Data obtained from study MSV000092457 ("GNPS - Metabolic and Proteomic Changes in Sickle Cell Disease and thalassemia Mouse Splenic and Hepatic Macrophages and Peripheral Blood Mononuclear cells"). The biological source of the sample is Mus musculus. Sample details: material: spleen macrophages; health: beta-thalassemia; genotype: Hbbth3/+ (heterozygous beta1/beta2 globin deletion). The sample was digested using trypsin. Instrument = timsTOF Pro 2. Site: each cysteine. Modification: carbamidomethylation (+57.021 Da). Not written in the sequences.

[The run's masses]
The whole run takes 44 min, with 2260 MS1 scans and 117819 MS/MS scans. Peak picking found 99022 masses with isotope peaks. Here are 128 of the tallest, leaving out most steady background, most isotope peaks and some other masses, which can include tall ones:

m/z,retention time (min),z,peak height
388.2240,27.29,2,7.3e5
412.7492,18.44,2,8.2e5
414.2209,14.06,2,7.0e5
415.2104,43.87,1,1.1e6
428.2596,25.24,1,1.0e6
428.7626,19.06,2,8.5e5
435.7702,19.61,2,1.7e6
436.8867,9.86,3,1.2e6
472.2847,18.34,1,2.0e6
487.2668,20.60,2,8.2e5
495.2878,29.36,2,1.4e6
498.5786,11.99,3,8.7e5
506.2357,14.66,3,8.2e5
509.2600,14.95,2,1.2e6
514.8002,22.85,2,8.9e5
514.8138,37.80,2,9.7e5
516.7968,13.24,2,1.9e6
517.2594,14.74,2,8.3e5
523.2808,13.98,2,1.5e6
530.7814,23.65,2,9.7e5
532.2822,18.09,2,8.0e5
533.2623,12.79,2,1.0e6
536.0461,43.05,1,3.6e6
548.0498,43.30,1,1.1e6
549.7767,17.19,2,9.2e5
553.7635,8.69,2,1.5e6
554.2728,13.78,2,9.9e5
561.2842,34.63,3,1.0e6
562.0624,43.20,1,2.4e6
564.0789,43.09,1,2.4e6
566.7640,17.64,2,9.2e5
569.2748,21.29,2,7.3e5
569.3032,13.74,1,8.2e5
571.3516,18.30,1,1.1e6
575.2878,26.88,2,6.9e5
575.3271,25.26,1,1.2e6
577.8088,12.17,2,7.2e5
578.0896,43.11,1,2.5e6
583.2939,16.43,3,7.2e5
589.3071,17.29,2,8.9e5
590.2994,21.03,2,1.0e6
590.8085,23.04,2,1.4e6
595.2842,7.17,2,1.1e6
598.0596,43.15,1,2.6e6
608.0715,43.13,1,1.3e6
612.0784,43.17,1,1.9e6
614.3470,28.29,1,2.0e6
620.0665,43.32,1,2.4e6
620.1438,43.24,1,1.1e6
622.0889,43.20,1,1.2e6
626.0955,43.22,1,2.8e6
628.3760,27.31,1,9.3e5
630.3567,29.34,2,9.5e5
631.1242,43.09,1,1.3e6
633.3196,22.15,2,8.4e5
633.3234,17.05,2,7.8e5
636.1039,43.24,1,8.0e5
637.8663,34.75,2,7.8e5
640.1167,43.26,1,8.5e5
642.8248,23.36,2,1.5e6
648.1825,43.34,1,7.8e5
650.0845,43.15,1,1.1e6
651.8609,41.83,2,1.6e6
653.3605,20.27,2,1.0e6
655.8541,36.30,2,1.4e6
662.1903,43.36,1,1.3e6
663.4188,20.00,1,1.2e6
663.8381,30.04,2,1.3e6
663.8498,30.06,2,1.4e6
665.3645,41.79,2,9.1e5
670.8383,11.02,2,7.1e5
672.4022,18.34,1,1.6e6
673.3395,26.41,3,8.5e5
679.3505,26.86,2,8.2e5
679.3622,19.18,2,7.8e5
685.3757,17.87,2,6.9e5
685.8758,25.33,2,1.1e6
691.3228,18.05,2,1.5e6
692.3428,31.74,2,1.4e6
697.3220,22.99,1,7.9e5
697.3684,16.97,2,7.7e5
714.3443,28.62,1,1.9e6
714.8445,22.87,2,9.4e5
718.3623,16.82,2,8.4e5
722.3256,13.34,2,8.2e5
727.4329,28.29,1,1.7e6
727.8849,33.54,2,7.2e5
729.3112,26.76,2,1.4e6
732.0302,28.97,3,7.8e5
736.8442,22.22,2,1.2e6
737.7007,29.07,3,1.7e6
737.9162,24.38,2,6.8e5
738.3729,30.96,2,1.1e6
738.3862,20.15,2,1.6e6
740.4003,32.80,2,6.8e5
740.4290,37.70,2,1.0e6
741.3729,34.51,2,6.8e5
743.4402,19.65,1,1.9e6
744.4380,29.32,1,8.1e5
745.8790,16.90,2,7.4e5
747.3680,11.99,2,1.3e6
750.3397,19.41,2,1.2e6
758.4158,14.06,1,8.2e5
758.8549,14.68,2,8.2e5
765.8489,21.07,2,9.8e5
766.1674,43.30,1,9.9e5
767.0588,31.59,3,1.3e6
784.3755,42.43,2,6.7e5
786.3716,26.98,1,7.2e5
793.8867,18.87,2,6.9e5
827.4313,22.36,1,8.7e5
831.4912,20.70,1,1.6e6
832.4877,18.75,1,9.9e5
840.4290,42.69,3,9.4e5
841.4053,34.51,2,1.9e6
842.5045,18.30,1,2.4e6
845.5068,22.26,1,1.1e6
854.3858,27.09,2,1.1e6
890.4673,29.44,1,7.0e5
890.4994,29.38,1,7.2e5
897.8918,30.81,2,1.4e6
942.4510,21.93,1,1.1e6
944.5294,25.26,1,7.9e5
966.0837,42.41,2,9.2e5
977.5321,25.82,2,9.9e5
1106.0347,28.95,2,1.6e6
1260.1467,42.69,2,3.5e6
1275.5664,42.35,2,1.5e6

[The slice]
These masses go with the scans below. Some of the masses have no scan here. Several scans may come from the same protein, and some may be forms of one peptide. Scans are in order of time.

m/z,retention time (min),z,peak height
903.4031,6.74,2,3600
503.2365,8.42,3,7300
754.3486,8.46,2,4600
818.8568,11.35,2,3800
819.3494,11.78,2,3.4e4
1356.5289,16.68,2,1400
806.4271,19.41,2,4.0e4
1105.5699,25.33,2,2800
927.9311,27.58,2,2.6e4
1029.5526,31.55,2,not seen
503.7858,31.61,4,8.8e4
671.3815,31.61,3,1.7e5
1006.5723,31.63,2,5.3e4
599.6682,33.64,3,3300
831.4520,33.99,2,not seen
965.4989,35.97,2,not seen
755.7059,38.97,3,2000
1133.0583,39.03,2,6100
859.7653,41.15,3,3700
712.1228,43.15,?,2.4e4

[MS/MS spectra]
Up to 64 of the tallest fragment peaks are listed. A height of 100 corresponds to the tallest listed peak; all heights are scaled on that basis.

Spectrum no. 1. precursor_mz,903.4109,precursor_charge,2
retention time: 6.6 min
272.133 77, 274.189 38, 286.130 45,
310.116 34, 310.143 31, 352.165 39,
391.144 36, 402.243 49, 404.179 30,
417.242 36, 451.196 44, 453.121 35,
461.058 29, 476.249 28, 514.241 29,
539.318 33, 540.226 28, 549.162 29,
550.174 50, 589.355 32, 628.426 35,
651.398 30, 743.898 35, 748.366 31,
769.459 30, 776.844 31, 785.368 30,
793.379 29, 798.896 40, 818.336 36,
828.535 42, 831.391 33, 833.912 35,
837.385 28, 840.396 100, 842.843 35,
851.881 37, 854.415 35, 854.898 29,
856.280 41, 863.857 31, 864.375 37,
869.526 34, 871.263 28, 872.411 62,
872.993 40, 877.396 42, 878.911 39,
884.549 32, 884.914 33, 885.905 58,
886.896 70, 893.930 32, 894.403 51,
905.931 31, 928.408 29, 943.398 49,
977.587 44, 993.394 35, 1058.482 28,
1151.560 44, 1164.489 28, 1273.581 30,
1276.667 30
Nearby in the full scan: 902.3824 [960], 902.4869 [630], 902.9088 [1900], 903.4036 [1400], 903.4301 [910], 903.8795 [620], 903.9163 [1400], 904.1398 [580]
First choice: no confident match

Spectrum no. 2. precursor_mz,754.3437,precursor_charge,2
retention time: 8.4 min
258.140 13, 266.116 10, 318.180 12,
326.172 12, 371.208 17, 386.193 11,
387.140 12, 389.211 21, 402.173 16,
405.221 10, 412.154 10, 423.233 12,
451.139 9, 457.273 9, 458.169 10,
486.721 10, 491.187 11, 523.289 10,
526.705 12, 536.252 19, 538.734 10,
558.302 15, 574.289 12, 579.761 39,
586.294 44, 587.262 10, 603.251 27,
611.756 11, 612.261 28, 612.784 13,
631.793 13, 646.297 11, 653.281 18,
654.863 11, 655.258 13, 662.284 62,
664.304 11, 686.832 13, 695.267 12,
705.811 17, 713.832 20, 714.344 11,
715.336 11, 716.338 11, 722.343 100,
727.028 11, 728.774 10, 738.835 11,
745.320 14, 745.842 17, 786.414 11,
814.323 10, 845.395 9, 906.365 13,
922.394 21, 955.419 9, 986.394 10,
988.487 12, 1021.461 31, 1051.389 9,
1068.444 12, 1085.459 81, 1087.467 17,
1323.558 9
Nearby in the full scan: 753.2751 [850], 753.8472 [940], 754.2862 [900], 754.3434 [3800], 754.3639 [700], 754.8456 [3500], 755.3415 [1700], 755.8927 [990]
First choice: AITHYEEQM[Oxidation]NQK
Match confidence: confident
Source protein: Guanylate-binding protein 2 (Gbp2, Q9Z0E6)
Peaks accounted for:
ion	m/z
y2-17	258.140
y3	389.211
int THY	402.173
b4-18	405.221
b4	423.233
b8(2+)	486.721
y4	536.252
a5	558.302
y9-64(2+)	579.761
b5	586.294
y9-17(2+)	603.251
y9(2+)	611.756
y10-18(2+)	653.281
y10(2+)	662.284
y5	664.304
b6	715.336
prec-64(2+)	722.343
prec-17(2+)	745.842
y7	922.394
b8-17	955.419
y8-64	1021.461
y8	1085.459
y10	1323.558

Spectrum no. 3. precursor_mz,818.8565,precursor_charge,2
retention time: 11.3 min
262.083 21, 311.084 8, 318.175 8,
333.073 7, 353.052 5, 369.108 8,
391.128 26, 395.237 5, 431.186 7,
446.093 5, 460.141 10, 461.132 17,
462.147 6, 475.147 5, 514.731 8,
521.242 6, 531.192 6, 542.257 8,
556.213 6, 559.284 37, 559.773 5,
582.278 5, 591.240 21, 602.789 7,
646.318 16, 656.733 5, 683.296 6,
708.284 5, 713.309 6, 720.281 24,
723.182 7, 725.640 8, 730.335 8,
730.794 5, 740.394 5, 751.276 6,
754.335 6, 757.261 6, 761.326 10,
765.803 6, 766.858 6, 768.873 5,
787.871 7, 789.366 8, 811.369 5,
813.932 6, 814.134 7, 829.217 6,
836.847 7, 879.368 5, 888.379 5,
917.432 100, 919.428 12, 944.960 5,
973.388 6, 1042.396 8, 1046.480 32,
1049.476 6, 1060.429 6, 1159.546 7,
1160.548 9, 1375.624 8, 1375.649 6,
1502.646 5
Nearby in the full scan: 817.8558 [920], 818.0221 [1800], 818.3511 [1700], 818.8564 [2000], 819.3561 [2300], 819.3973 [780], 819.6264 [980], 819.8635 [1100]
First choice: M[Oxidation]NESLEPSSSPGSNGK
Match confidence: confident
Source protein: Ras-related protein Rab-3D (Rab3d, P35276)
Peaks accounted for:
ion	m/z
b2	262.083
y3	318.175
b3	391.128
b4-18	460.141
b4-17	461.132
y11-18(2+)	514.731
y6-17	542.257
y6	559.284
b5	591.240
y7	646.318
b6	720.281
y10	917.432
b9-18	973.388
y11	1046.480
b10-18	1060.429
y12	1159.546
y12 13C	1160.548
y14	1375.624

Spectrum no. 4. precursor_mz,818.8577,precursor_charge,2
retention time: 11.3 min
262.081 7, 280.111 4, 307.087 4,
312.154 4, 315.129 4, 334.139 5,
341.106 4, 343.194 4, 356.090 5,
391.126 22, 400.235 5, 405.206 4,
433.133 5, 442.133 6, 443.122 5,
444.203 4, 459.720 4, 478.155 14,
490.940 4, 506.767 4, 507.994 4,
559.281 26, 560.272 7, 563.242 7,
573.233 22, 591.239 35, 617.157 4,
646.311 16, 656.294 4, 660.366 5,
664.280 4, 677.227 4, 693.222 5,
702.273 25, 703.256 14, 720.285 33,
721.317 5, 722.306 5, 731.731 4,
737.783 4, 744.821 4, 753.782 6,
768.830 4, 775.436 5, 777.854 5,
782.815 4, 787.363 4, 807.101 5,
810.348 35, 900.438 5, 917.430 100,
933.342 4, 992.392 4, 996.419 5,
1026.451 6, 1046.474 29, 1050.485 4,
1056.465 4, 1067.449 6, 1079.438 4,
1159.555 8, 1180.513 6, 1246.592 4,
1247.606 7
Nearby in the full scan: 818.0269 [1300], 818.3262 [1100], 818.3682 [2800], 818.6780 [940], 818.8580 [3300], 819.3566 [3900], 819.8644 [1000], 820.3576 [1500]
The same precursor as scan 3 and at about the same time. The peaks in common include that scan's b3, b5, b6, y6, y7, y10, y11 and y12.
First choice: M[Oxidation]NESLEPSSSPGSNGK
Match confidence: confident
Source protein: Ras-related protein Rab-3D (Rab3d, P35276)
Peaks accounted for:
ion	m/z
b2	262.081
b3	391.126
y4	405.206
int NESL	444.203
b4	478.155
y6	559.281
a5	563.242
b5-18	573.233
b5	591.239
y7	646.311
b6-18	702.273
b6-17	703.256
b6	720.285
prec-17(2+)	810.348
y10	917.430
y11	1046.474
y12	1159.555
y13	1246.592

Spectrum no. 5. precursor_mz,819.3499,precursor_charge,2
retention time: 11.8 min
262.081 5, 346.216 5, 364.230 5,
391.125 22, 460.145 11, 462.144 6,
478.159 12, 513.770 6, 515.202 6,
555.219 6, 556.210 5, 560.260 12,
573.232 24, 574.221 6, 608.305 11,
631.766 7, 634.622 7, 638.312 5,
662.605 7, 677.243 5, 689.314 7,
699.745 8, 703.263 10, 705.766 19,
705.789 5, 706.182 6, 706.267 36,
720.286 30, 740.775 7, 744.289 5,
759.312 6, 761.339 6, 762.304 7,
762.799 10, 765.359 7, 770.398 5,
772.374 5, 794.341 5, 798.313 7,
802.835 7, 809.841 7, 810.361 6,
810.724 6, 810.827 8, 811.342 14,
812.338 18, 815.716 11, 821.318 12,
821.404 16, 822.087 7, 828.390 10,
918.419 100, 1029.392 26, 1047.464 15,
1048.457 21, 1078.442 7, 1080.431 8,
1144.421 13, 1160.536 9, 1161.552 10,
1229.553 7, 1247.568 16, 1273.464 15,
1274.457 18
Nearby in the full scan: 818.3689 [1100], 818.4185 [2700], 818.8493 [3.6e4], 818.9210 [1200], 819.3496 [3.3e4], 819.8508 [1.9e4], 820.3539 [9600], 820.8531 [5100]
Compared with scan 4, this peptide measures about 0.98 Da heavier. The peaks in common include that scan's b2, b3, b4 and b6. Shifted by that mass: scan 4's y6 to 560.260, y10 to 918.419, y11 to 1047.464, y12 to 1160.536, y13 to 1247.568.
First choice: M[Oxidation]NESLEPSSSPGSN[Deamidated]GK
Match confidence: likely
Source protein: Ras-related protein Rab-3D (Rab3d, P35276), if the peptide is right
Peaks accounted for:
ion	m/z
b2	262.081
b3	391.125
b4-18	460.145
b4	478.159
y6	560.260
b5-18	573.232
b5-17	574.221
b6-17	703.263
b6	720.286
prec-18(2+)	810.361
prec-17(2+)	810.827
y10	918.419
y11	1047.464
b10	1078.442
y12	1160.536
y13-18	1229.553
y13	1247.568

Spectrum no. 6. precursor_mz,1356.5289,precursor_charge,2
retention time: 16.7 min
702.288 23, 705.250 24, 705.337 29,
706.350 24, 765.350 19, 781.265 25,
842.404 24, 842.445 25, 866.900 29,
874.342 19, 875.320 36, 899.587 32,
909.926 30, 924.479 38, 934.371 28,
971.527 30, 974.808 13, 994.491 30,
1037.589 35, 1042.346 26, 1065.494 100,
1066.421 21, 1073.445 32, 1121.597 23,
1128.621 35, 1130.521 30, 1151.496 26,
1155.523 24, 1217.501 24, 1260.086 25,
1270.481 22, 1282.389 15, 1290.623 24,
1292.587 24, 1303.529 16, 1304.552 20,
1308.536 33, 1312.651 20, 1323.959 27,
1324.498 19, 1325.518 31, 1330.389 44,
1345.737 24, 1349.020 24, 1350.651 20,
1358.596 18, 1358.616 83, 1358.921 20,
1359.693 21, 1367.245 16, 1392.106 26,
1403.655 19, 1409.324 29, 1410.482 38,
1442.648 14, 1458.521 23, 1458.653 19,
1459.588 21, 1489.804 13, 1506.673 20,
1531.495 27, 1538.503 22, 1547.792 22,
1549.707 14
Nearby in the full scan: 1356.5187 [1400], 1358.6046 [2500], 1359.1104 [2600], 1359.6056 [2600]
First choice: no confident match

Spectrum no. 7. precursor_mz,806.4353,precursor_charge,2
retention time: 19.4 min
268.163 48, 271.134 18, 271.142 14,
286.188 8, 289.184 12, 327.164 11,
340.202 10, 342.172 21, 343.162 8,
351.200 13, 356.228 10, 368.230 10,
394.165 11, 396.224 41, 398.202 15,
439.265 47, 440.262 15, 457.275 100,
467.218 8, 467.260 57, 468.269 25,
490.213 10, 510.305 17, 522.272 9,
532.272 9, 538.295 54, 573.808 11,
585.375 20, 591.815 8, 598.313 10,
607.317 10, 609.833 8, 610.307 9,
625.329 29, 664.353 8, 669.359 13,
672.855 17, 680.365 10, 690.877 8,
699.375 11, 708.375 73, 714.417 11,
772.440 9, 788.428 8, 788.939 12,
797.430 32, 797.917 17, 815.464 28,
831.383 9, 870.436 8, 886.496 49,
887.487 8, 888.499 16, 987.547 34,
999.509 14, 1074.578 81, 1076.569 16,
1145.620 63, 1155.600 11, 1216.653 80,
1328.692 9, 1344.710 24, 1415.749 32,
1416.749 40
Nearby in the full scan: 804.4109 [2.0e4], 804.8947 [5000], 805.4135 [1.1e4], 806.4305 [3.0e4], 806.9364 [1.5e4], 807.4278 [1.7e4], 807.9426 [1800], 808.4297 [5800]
First choice: PVAQAASTATEKPAAAK
Match confidence: confident
Source protein: Histone H1.1 (H1-1, P43275)
Peaks accounted for:
ion	m/z
b3	268.163
y3	289.184
a4	368.230
b4	396.224
a5	439.265
y5	457.275
b5	467.260
a6	510.305
b6	538.295
y6	585.375
b7-18	607.317
b7	625.329
y14-17(2+)	664.353
y14(2+)	672.855
y15-18(2+)	699.375
y15(2+)	708.375
y7	714.417
prec-17(2+)	797.917
y8	815.464
y9	886.496
y10	987.547
y11	1074.578
y12	1145.620
b12	1155.600
y13	1216.653
y14	1344.710
y15	1415.749
y15 13C	1416.749

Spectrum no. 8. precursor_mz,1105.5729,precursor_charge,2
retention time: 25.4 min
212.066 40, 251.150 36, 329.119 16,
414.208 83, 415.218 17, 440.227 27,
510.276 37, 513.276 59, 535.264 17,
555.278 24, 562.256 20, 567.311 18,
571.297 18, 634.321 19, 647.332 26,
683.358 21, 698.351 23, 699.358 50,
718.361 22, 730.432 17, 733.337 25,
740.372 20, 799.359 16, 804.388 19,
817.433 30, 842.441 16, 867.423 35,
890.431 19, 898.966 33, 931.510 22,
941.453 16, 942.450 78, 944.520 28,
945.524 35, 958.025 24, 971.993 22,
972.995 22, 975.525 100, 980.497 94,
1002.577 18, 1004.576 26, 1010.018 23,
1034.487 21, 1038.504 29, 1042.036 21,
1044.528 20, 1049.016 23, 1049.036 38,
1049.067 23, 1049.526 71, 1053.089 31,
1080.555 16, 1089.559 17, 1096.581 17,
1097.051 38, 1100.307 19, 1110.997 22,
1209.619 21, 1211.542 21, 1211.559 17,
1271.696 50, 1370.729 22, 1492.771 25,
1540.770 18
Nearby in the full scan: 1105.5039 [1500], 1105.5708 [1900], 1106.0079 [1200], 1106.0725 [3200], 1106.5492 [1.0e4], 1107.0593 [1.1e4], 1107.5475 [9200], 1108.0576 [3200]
First choice: IHYVGQNEPELLVAHAYTR
Match confidence: confident
Source protein: Heme oxygenase 2 (Hmox2, O70252)
Peaks accounted for:
ion	m/z
b2	251.150
b3	414.208
y4	510.276
b4	513.276
y5	647.332
b6	698.351
y6	718.361
y7	817.433
b15-17(2+)	842.441
y16(2+)	898.966
b8	941.453
y17-17(2+)	971.993
y17(2+)	980.497
b18-17(2+)	1010.018
b9	1038.504
y18(2+)	1049.036
prec-18(2+)	1096.581
prec-17(2+)	1097.051
b13	1492.771

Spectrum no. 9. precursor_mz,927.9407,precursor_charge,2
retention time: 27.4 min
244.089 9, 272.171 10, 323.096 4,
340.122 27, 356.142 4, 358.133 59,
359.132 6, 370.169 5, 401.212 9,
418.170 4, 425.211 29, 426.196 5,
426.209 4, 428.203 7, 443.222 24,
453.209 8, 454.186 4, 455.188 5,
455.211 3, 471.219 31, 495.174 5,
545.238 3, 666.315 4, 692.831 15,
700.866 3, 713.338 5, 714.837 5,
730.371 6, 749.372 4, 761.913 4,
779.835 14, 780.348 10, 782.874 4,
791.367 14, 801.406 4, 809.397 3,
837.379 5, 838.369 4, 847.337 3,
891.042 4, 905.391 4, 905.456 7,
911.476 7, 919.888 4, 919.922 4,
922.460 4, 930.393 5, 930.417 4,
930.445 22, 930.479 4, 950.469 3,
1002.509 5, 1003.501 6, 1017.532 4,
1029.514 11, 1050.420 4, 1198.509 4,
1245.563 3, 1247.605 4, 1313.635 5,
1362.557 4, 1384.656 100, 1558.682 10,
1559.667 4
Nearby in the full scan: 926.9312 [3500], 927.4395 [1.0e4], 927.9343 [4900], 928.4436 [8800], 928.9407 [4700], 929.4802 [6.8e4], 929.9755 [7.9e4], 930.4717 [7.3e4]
First choice: ENNIPEEVEASELEPR
Match confidence: confident
Source protein: mRNA (2'-O-methyladenosine-N(6)-)-methyltransferase (Pcif1, P59114)
Peaks accounted for:
ion	m/z
b2	244.089
y2	272.171
b3-18	340.122
int PEE	356.142
b3	358.133
y3	401.212
a4	443.222
b4-18	453.209
b4-17	454.186
int PEEV	455.211
b4	471.219
y12(2+)	692.831
y6-17	713.338
y6	730.371
y13(2+)	749.372
y7	801.406
y8	930.445
y9	1029.514
y12	1384.656

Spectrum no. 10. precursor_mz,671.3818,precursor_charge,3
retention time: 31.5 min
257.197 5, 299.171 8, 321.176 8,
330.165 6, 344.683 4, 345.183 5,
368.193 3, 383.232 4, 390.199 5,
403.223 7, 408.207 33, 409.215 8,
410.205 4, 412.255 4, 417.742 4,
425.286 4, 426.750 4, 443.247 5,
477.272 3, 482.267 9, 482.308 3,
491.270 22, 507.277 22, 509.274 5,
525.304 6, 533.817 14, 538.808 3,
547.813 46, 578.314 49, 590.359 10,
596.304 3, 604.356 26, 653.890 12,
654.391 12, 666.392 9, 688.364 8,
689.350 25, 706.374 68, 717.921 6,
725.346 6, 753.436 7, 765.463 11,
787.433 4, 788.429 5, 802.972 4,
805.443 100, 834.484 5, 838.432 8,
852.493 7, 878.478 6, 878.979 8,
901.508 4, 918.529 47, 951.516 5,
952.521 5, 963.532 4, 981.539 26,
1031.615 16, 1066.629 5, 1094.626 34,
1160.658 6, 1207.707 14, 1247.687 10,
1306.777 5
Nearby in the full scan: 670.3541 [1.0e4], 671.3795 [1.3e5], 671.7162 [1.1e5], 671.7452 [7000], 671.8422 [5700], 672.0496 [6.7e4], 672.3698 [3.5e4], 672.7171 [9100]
First choice: KKPAGPSVSELIVQAVSSSK
Match confidence: confident
Source protein: Histone H1.1 (H1-1, P43275)
Peaks accounted for:
ion	m/z
b2	257.197
int VQA	299.171
y3	321.176
int SEL	330.165
y7-18(2+)	344.683
y7-17(2+)	345.183
b8(2+)	383.232
y4-18	390.199
y8(2+)	403.223
y4	408.207
int PAGPS	410.205
int IVQA	412.255
b9-18(2+)	417.742
b4	425.286
b9(2+)	426.750
int SELI	443.247
b10-18(2+)	482.267
b5	482.308
b10(2+)	491.270
y5	507.277
int PAGPSV	509.274
b11-18(2+)	538.808
b11(2+)	547.813
y6	578.314
b12(2+)	604.356
b13(2+)	653.890
b13(2+) 13C	654.391
b7	666.392
y7-18	688.364
y7-17	689.350
y7	706.374
b14(2+)	717.921
b15(2+)	753.436
b8	765.463
y8-18	787.433
b16(2+)	802.972
y8	805.443
b9-18	834.484
b9	852.493
y18(2+)	878.478
y18(2+) 13C	878.979
y9-17	901.508
y9	918.529
b10-18	963.532
b10	981.539
y10	1031.615
a11	1066.629
b11	1094.626
y11	1160.658
b12	1207.707
y12	1247.687
b13	1306.777

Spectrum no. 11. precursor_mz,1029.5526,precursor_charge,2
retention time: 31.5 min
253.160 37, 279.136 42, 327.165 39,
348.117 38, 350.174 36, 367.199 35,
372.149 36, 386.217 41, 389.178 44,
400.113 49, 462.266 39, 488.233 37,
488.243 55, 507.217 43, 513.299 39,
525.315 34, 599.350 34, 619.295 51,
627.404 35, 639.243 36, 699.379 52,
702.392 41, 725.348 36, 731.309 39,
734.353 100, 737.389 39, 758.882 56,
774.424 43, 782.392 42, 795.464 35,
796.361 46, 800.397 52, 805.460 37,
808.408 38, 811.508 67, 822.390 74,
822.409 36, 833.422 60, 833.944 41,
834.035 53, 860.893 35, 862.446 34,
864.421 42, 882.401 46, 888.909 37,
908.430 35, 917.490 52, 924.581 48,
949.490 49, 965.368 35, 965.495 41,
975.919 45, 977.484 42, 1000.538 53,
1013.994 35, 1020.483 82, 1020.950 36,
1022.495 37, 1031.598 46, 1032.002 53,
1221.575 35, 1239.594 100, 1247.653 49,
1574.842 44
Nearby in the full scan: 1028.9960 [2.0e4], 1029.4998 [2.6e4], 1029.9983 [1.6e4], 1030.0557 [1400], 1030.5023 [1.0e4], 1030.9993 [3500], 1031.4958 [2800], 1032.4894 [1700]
First choice: KAGQTLVLLDTEGLEDVEK
Match confidence: likely
Competing matches: PPPPPLPHRDGFLGPPNPR [unlikely]
Source protein: Guanylate-binding protein 2 (Gbp2, Q9Z0E6) (or a close relative), if the peptide is right
Peaks accounted for under the best match:
ion	m/z
b6	599.350
y5	619.295
b8	811.508
b16-18(2+)	833.422
b16-17(2+)	833.944
b9	924.581
y18(2+)	965.495

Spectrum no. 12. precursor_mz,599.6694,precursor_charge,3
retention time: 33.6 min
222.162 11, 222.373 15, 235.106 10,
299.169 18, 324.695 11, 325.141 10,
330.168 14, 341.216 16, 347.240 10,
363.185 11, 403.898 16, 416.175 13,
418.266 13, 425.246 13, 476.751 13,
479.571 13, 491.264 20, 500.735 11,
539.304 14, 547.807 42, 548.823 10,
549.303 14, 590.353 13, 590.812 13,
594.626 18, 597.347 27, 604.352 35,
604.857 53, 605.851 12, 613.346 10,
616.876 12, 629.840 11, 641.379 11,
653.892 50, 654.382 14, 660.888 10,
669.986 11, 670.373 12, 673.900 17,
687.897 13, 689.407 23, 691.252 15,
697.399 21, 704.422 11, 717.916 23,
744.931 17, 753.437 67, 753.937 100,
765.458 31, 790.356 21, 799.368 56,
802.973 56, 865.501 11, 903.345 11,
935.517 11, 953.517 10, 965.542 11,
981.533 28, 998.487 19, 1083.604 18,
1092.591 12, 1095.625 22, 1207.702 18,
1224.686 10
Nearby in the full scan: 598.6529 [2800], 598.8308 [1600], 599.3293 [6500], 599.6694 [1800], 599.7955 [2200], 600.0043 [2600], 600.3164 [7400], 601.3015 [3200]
Relative to scan 10, this peptide measures about 215.14 Da lighter. Recurring here: scan 10's b10(2+), b11(2+), b12, b12(2+), b13(2+), b14(2+), b15(2+) and b16(2+). Shifted by that mass: that scan's y6 to 363.185 (y4 here).
First choice: KKPAGPSVSELIVQAVSS
Match confidence: probable
Source protein: Histone H1.1 (H1-1, P43275)
Peaks accounted for:
ion	m/z
int VQA	299.169
b7-18(2+)	324.695
int IVQ	341.216
y4	363.185
b10(2+)	491.264
b11-17(2+)	539.304
b11(2+)	547.807
b12(2+)	604.352
b13(2+)	653.892
b14(2+)	717.916
b15-17(2+)	744.931
b15(2+)	753.437
b15(2+) 13C	753.937
b8	765.458
b16(2+)	802.973
b10	981.533
b12	1207.702

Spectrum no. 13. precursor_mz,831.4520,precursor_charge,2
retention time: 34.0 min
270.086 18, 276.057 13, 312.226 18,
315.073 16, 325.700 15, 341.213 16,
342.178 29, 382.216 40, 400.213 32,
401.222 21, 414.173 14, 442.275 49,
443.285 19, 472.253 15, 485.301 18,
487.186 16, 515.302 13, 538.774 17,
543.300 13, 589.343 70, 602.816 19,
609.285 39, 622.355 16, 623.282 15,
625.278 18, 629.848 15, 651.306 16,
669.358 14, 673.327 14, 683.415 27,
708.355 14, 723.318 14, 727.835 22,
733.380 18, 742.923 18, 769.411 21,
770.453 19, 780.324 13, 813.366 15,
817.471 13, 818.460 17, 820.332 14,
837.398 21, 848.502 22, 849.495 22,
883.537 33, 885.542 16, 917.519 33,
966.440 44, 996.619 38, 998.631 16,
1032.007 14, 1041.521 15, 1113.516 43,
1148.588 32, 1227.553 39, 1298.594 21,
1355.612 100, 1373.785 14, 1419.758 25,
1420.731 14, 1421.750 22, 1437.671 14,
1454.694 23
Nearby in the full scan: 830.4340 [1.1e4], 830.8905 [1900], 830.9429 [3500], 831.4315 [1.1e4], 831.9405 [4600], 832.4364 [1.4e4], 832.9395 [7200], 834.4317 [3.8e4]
First choice: INAGM[Oxidation]YILSPAVLQR
Match confidence: likely
Source protein: Mannose-1-phosphate guanylyltransferase catalytic subunit beta (Gmppb, Q8BTZ7), if the peptide is right
Peaks accounted for:
ion	m/z
y8(2+)	442.275
y6	683.415
y7	770.453
y8	883.537
y9	996.619

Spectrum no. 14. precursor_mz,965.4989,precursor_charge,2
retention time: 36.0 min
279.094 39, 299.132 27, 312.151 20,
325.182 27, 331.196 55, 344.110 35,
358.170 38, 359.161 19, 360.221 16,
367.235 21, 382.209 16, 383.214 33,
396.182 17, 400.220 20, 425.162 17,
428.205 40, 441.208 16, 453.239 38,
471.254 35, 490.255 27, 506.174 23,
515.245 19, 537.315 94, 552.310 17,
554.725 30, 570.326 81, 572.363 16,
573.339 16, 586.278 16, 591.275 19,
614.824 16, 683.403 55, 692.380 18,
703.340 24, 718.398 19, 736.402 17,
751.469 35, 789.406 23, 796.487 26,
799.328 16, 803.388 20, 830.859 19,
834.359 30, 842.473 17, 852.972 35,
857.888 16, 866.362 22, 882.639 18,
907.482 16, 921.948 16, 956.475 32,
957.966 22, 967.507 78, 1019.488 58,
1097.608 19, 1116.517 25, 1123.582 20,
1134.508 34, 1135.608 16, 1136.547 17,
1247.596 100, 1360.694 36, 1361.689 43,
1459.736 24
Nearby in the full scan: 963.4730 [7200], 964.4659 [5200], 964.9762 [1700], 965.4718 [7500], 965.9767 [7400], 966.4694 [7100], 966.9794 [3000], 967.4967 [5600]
First choice: AGQTLVLLDTEGLEDVEK
Match confidence: probable
Source protein: Guanylate-binding protein 2 (Gbp2, Q9Z0E6) (or a close relative)
Peaks accounted for:
ion	m/z
b4	358.170
int GQTL	400.220
b5-18	453.239
b5	471.254
y4	490.255
b6-18	552.310
b6	570.326
b7	683.403
y7	789.406
b8	796.487
y9	1019.488
y10-18	1116.517
b11-18	1123.582
y10	1134.508
y11	1247.596
y12	1360.694
y12 13C	1361.689
y13	1459.736

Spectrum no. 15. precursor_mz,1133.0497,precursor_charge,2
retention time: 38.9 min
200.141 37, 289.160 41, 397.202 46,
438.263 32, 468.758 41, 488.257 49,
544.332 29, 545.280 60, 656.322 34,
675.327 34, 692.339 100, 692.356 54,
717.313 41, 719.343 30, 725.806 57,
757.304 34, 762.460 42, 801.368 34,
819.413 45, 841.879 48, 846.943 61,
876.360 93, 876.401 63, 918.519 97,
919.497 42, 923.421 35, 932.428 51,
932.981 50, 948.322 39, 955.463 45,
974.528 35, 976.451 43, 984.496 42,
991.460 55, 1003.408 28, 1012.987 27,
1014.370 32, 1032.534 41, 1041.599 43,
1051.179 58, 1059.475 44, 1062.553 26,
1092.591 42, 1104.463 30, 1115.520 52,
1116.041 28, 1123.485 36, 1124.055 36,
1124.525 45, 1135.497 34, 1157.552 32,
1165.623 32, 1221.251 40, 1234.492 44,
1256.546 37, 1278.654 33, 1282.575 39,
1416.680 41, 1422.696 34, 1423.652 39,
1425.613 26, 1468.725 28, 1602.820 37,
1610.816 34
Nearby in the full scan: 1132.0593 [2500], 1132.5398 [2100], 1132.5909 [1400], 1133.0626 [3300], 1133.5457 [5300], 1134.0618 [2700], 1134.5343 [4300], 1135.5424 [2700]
First choice: WLACQSMDNQILIFGAQNR
Match confidence: probable
Source protein: Pre-mRNA-processing factor 17 (Cdc40, Q9DC48)
Peaks accounted for:
ion	m/z
y2	289.160
y4	488.257
y5	545.280
y6-17	675.327
y6	692.356
y8	918.519
prec-18(2+)	1124.055
prec-17(2+)	1124.525
b10	1234.492

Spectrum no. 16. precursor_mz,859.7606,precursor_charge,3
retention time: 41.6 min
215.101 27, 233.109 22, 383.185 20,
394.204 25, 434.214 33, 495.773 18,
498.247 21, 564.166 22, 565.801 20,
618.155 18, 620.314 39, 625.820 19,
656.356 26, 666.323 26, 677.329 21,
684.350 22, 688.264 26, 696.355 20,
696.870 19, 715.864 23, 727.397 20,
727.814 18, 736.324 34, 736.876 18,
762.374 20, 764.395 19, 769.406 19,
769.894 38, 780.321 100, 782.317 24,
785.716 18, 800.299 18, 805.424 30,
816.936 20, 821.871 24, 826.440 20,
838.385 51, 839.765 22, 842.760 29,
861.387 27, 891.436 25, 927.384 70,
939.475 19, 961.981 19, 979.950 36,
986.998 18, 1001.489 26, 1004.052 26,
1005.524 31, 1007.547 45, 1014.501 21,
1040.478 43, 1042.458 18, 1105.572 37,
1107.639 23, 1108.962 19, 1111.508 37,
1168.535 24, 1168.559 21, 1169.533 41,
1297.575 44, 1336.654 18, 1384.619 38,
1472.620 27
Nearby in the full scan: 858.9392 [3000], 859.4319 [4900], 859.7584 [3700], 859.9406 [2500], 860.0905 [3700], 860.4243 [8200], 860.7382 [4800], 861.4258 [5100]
First choice: SHLGVIESIAVSSEGALFCSVGDDK
Match confidence: probable
Source protein: Peptidylprolyl isomerase domain and WD repeat-containing protein 1 (Ppwd1, Q8CEC6)
Peaks accounted for:
ion	m/z
b14-18(2+)	696.355
y14-17(2+)	727.814
y14(2+)	736.324
b16(2+)	769.406
y7	780.321
b8-18	805.424
b17-18(2+)	816.936
y8	927.384
b10	1007.547
y9	1040.478
y10	1111.508
y11	1168.535
y23-17(2+)	1168.559
y12	1297.575
y13	1384.619

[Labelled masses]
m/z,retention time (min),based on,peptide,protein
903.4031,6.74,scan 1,not assigned,-
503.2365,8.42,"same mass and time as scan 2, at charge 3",AITHYEEQM[Oxidation]NQK,Gbp2
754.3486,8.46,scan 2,AITHYEEQM[Oxidation]NQK,Gbp2
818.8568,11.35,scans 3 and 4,M[Oxidation]NESLEPSSSPGSNGK,Rab3d
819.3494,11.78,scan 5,M[Oxidation]NESLEPSSSPGSN[Deamidated]GK (uncertain),"Rab3d, if the peptide is right"
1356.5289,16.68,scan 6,not assigned,-
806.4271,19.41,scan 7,PVAQAASTATEKPAAAK,H1-1
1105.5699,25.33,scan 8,IHYVGQNEPELLVAHAYTR,Hmox2
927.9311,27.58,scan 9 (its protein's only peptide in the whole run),ENNIPEEVEASELEPR,Pcif1 (rests on one peptide)
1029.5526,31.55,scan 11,KAGQTLVLLDTEGLEDVEK (uncertain),"Gbp2 (or a close relative), if the peptide is right"
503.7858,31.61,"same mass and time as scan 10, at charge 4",KKPAGPSVSELIVQAVSSSK,H1-1
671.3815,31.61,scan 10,KKPAGPSVSELIVQAVSSSK,H1-1
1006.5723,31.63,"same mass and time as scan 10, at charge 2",KKPAGPSVSELIVQAVSSSK,H1-1
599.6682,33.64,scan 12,KKPAGPSVSELIVQAVSS,H1-1
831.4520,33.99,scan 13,INAGM[Oxidation]YILSPAVLQR (uncertain),"Gmppb, if the peptide is right"
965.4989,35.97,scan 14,AGQTLVLLDTEGLEDVEK,Gbp2 (or a close relative)
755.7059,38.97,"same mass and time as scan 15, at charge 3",WLACQSMDNQILIFGAQNR,Cdc40
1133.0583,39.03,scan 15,WLACQSMDNQILIFGAQNR,Cdc40
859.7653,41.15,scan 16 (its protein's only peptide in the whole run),SHLGVIESIAVSSEGALFCSVGDDK,Ppwd1 (rests on one peptide)
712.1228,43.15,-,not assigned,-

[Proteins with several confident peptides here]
- Scans 2 and 14: 2 peptides of Guanylate-binding protein 2 (Gbp2, Q9Z0E6). These scans cover residues 89-106 and 329-340 of its 589 residues. 1 of the peptides could also come from a close relative. Scan 11 may belong here too.
- Scans 7, 10 and 12: 3 peptides of Histone H1.1 (H1-1, P43275). These scans cover residues 6-22 and 35-54 of its 213 residues.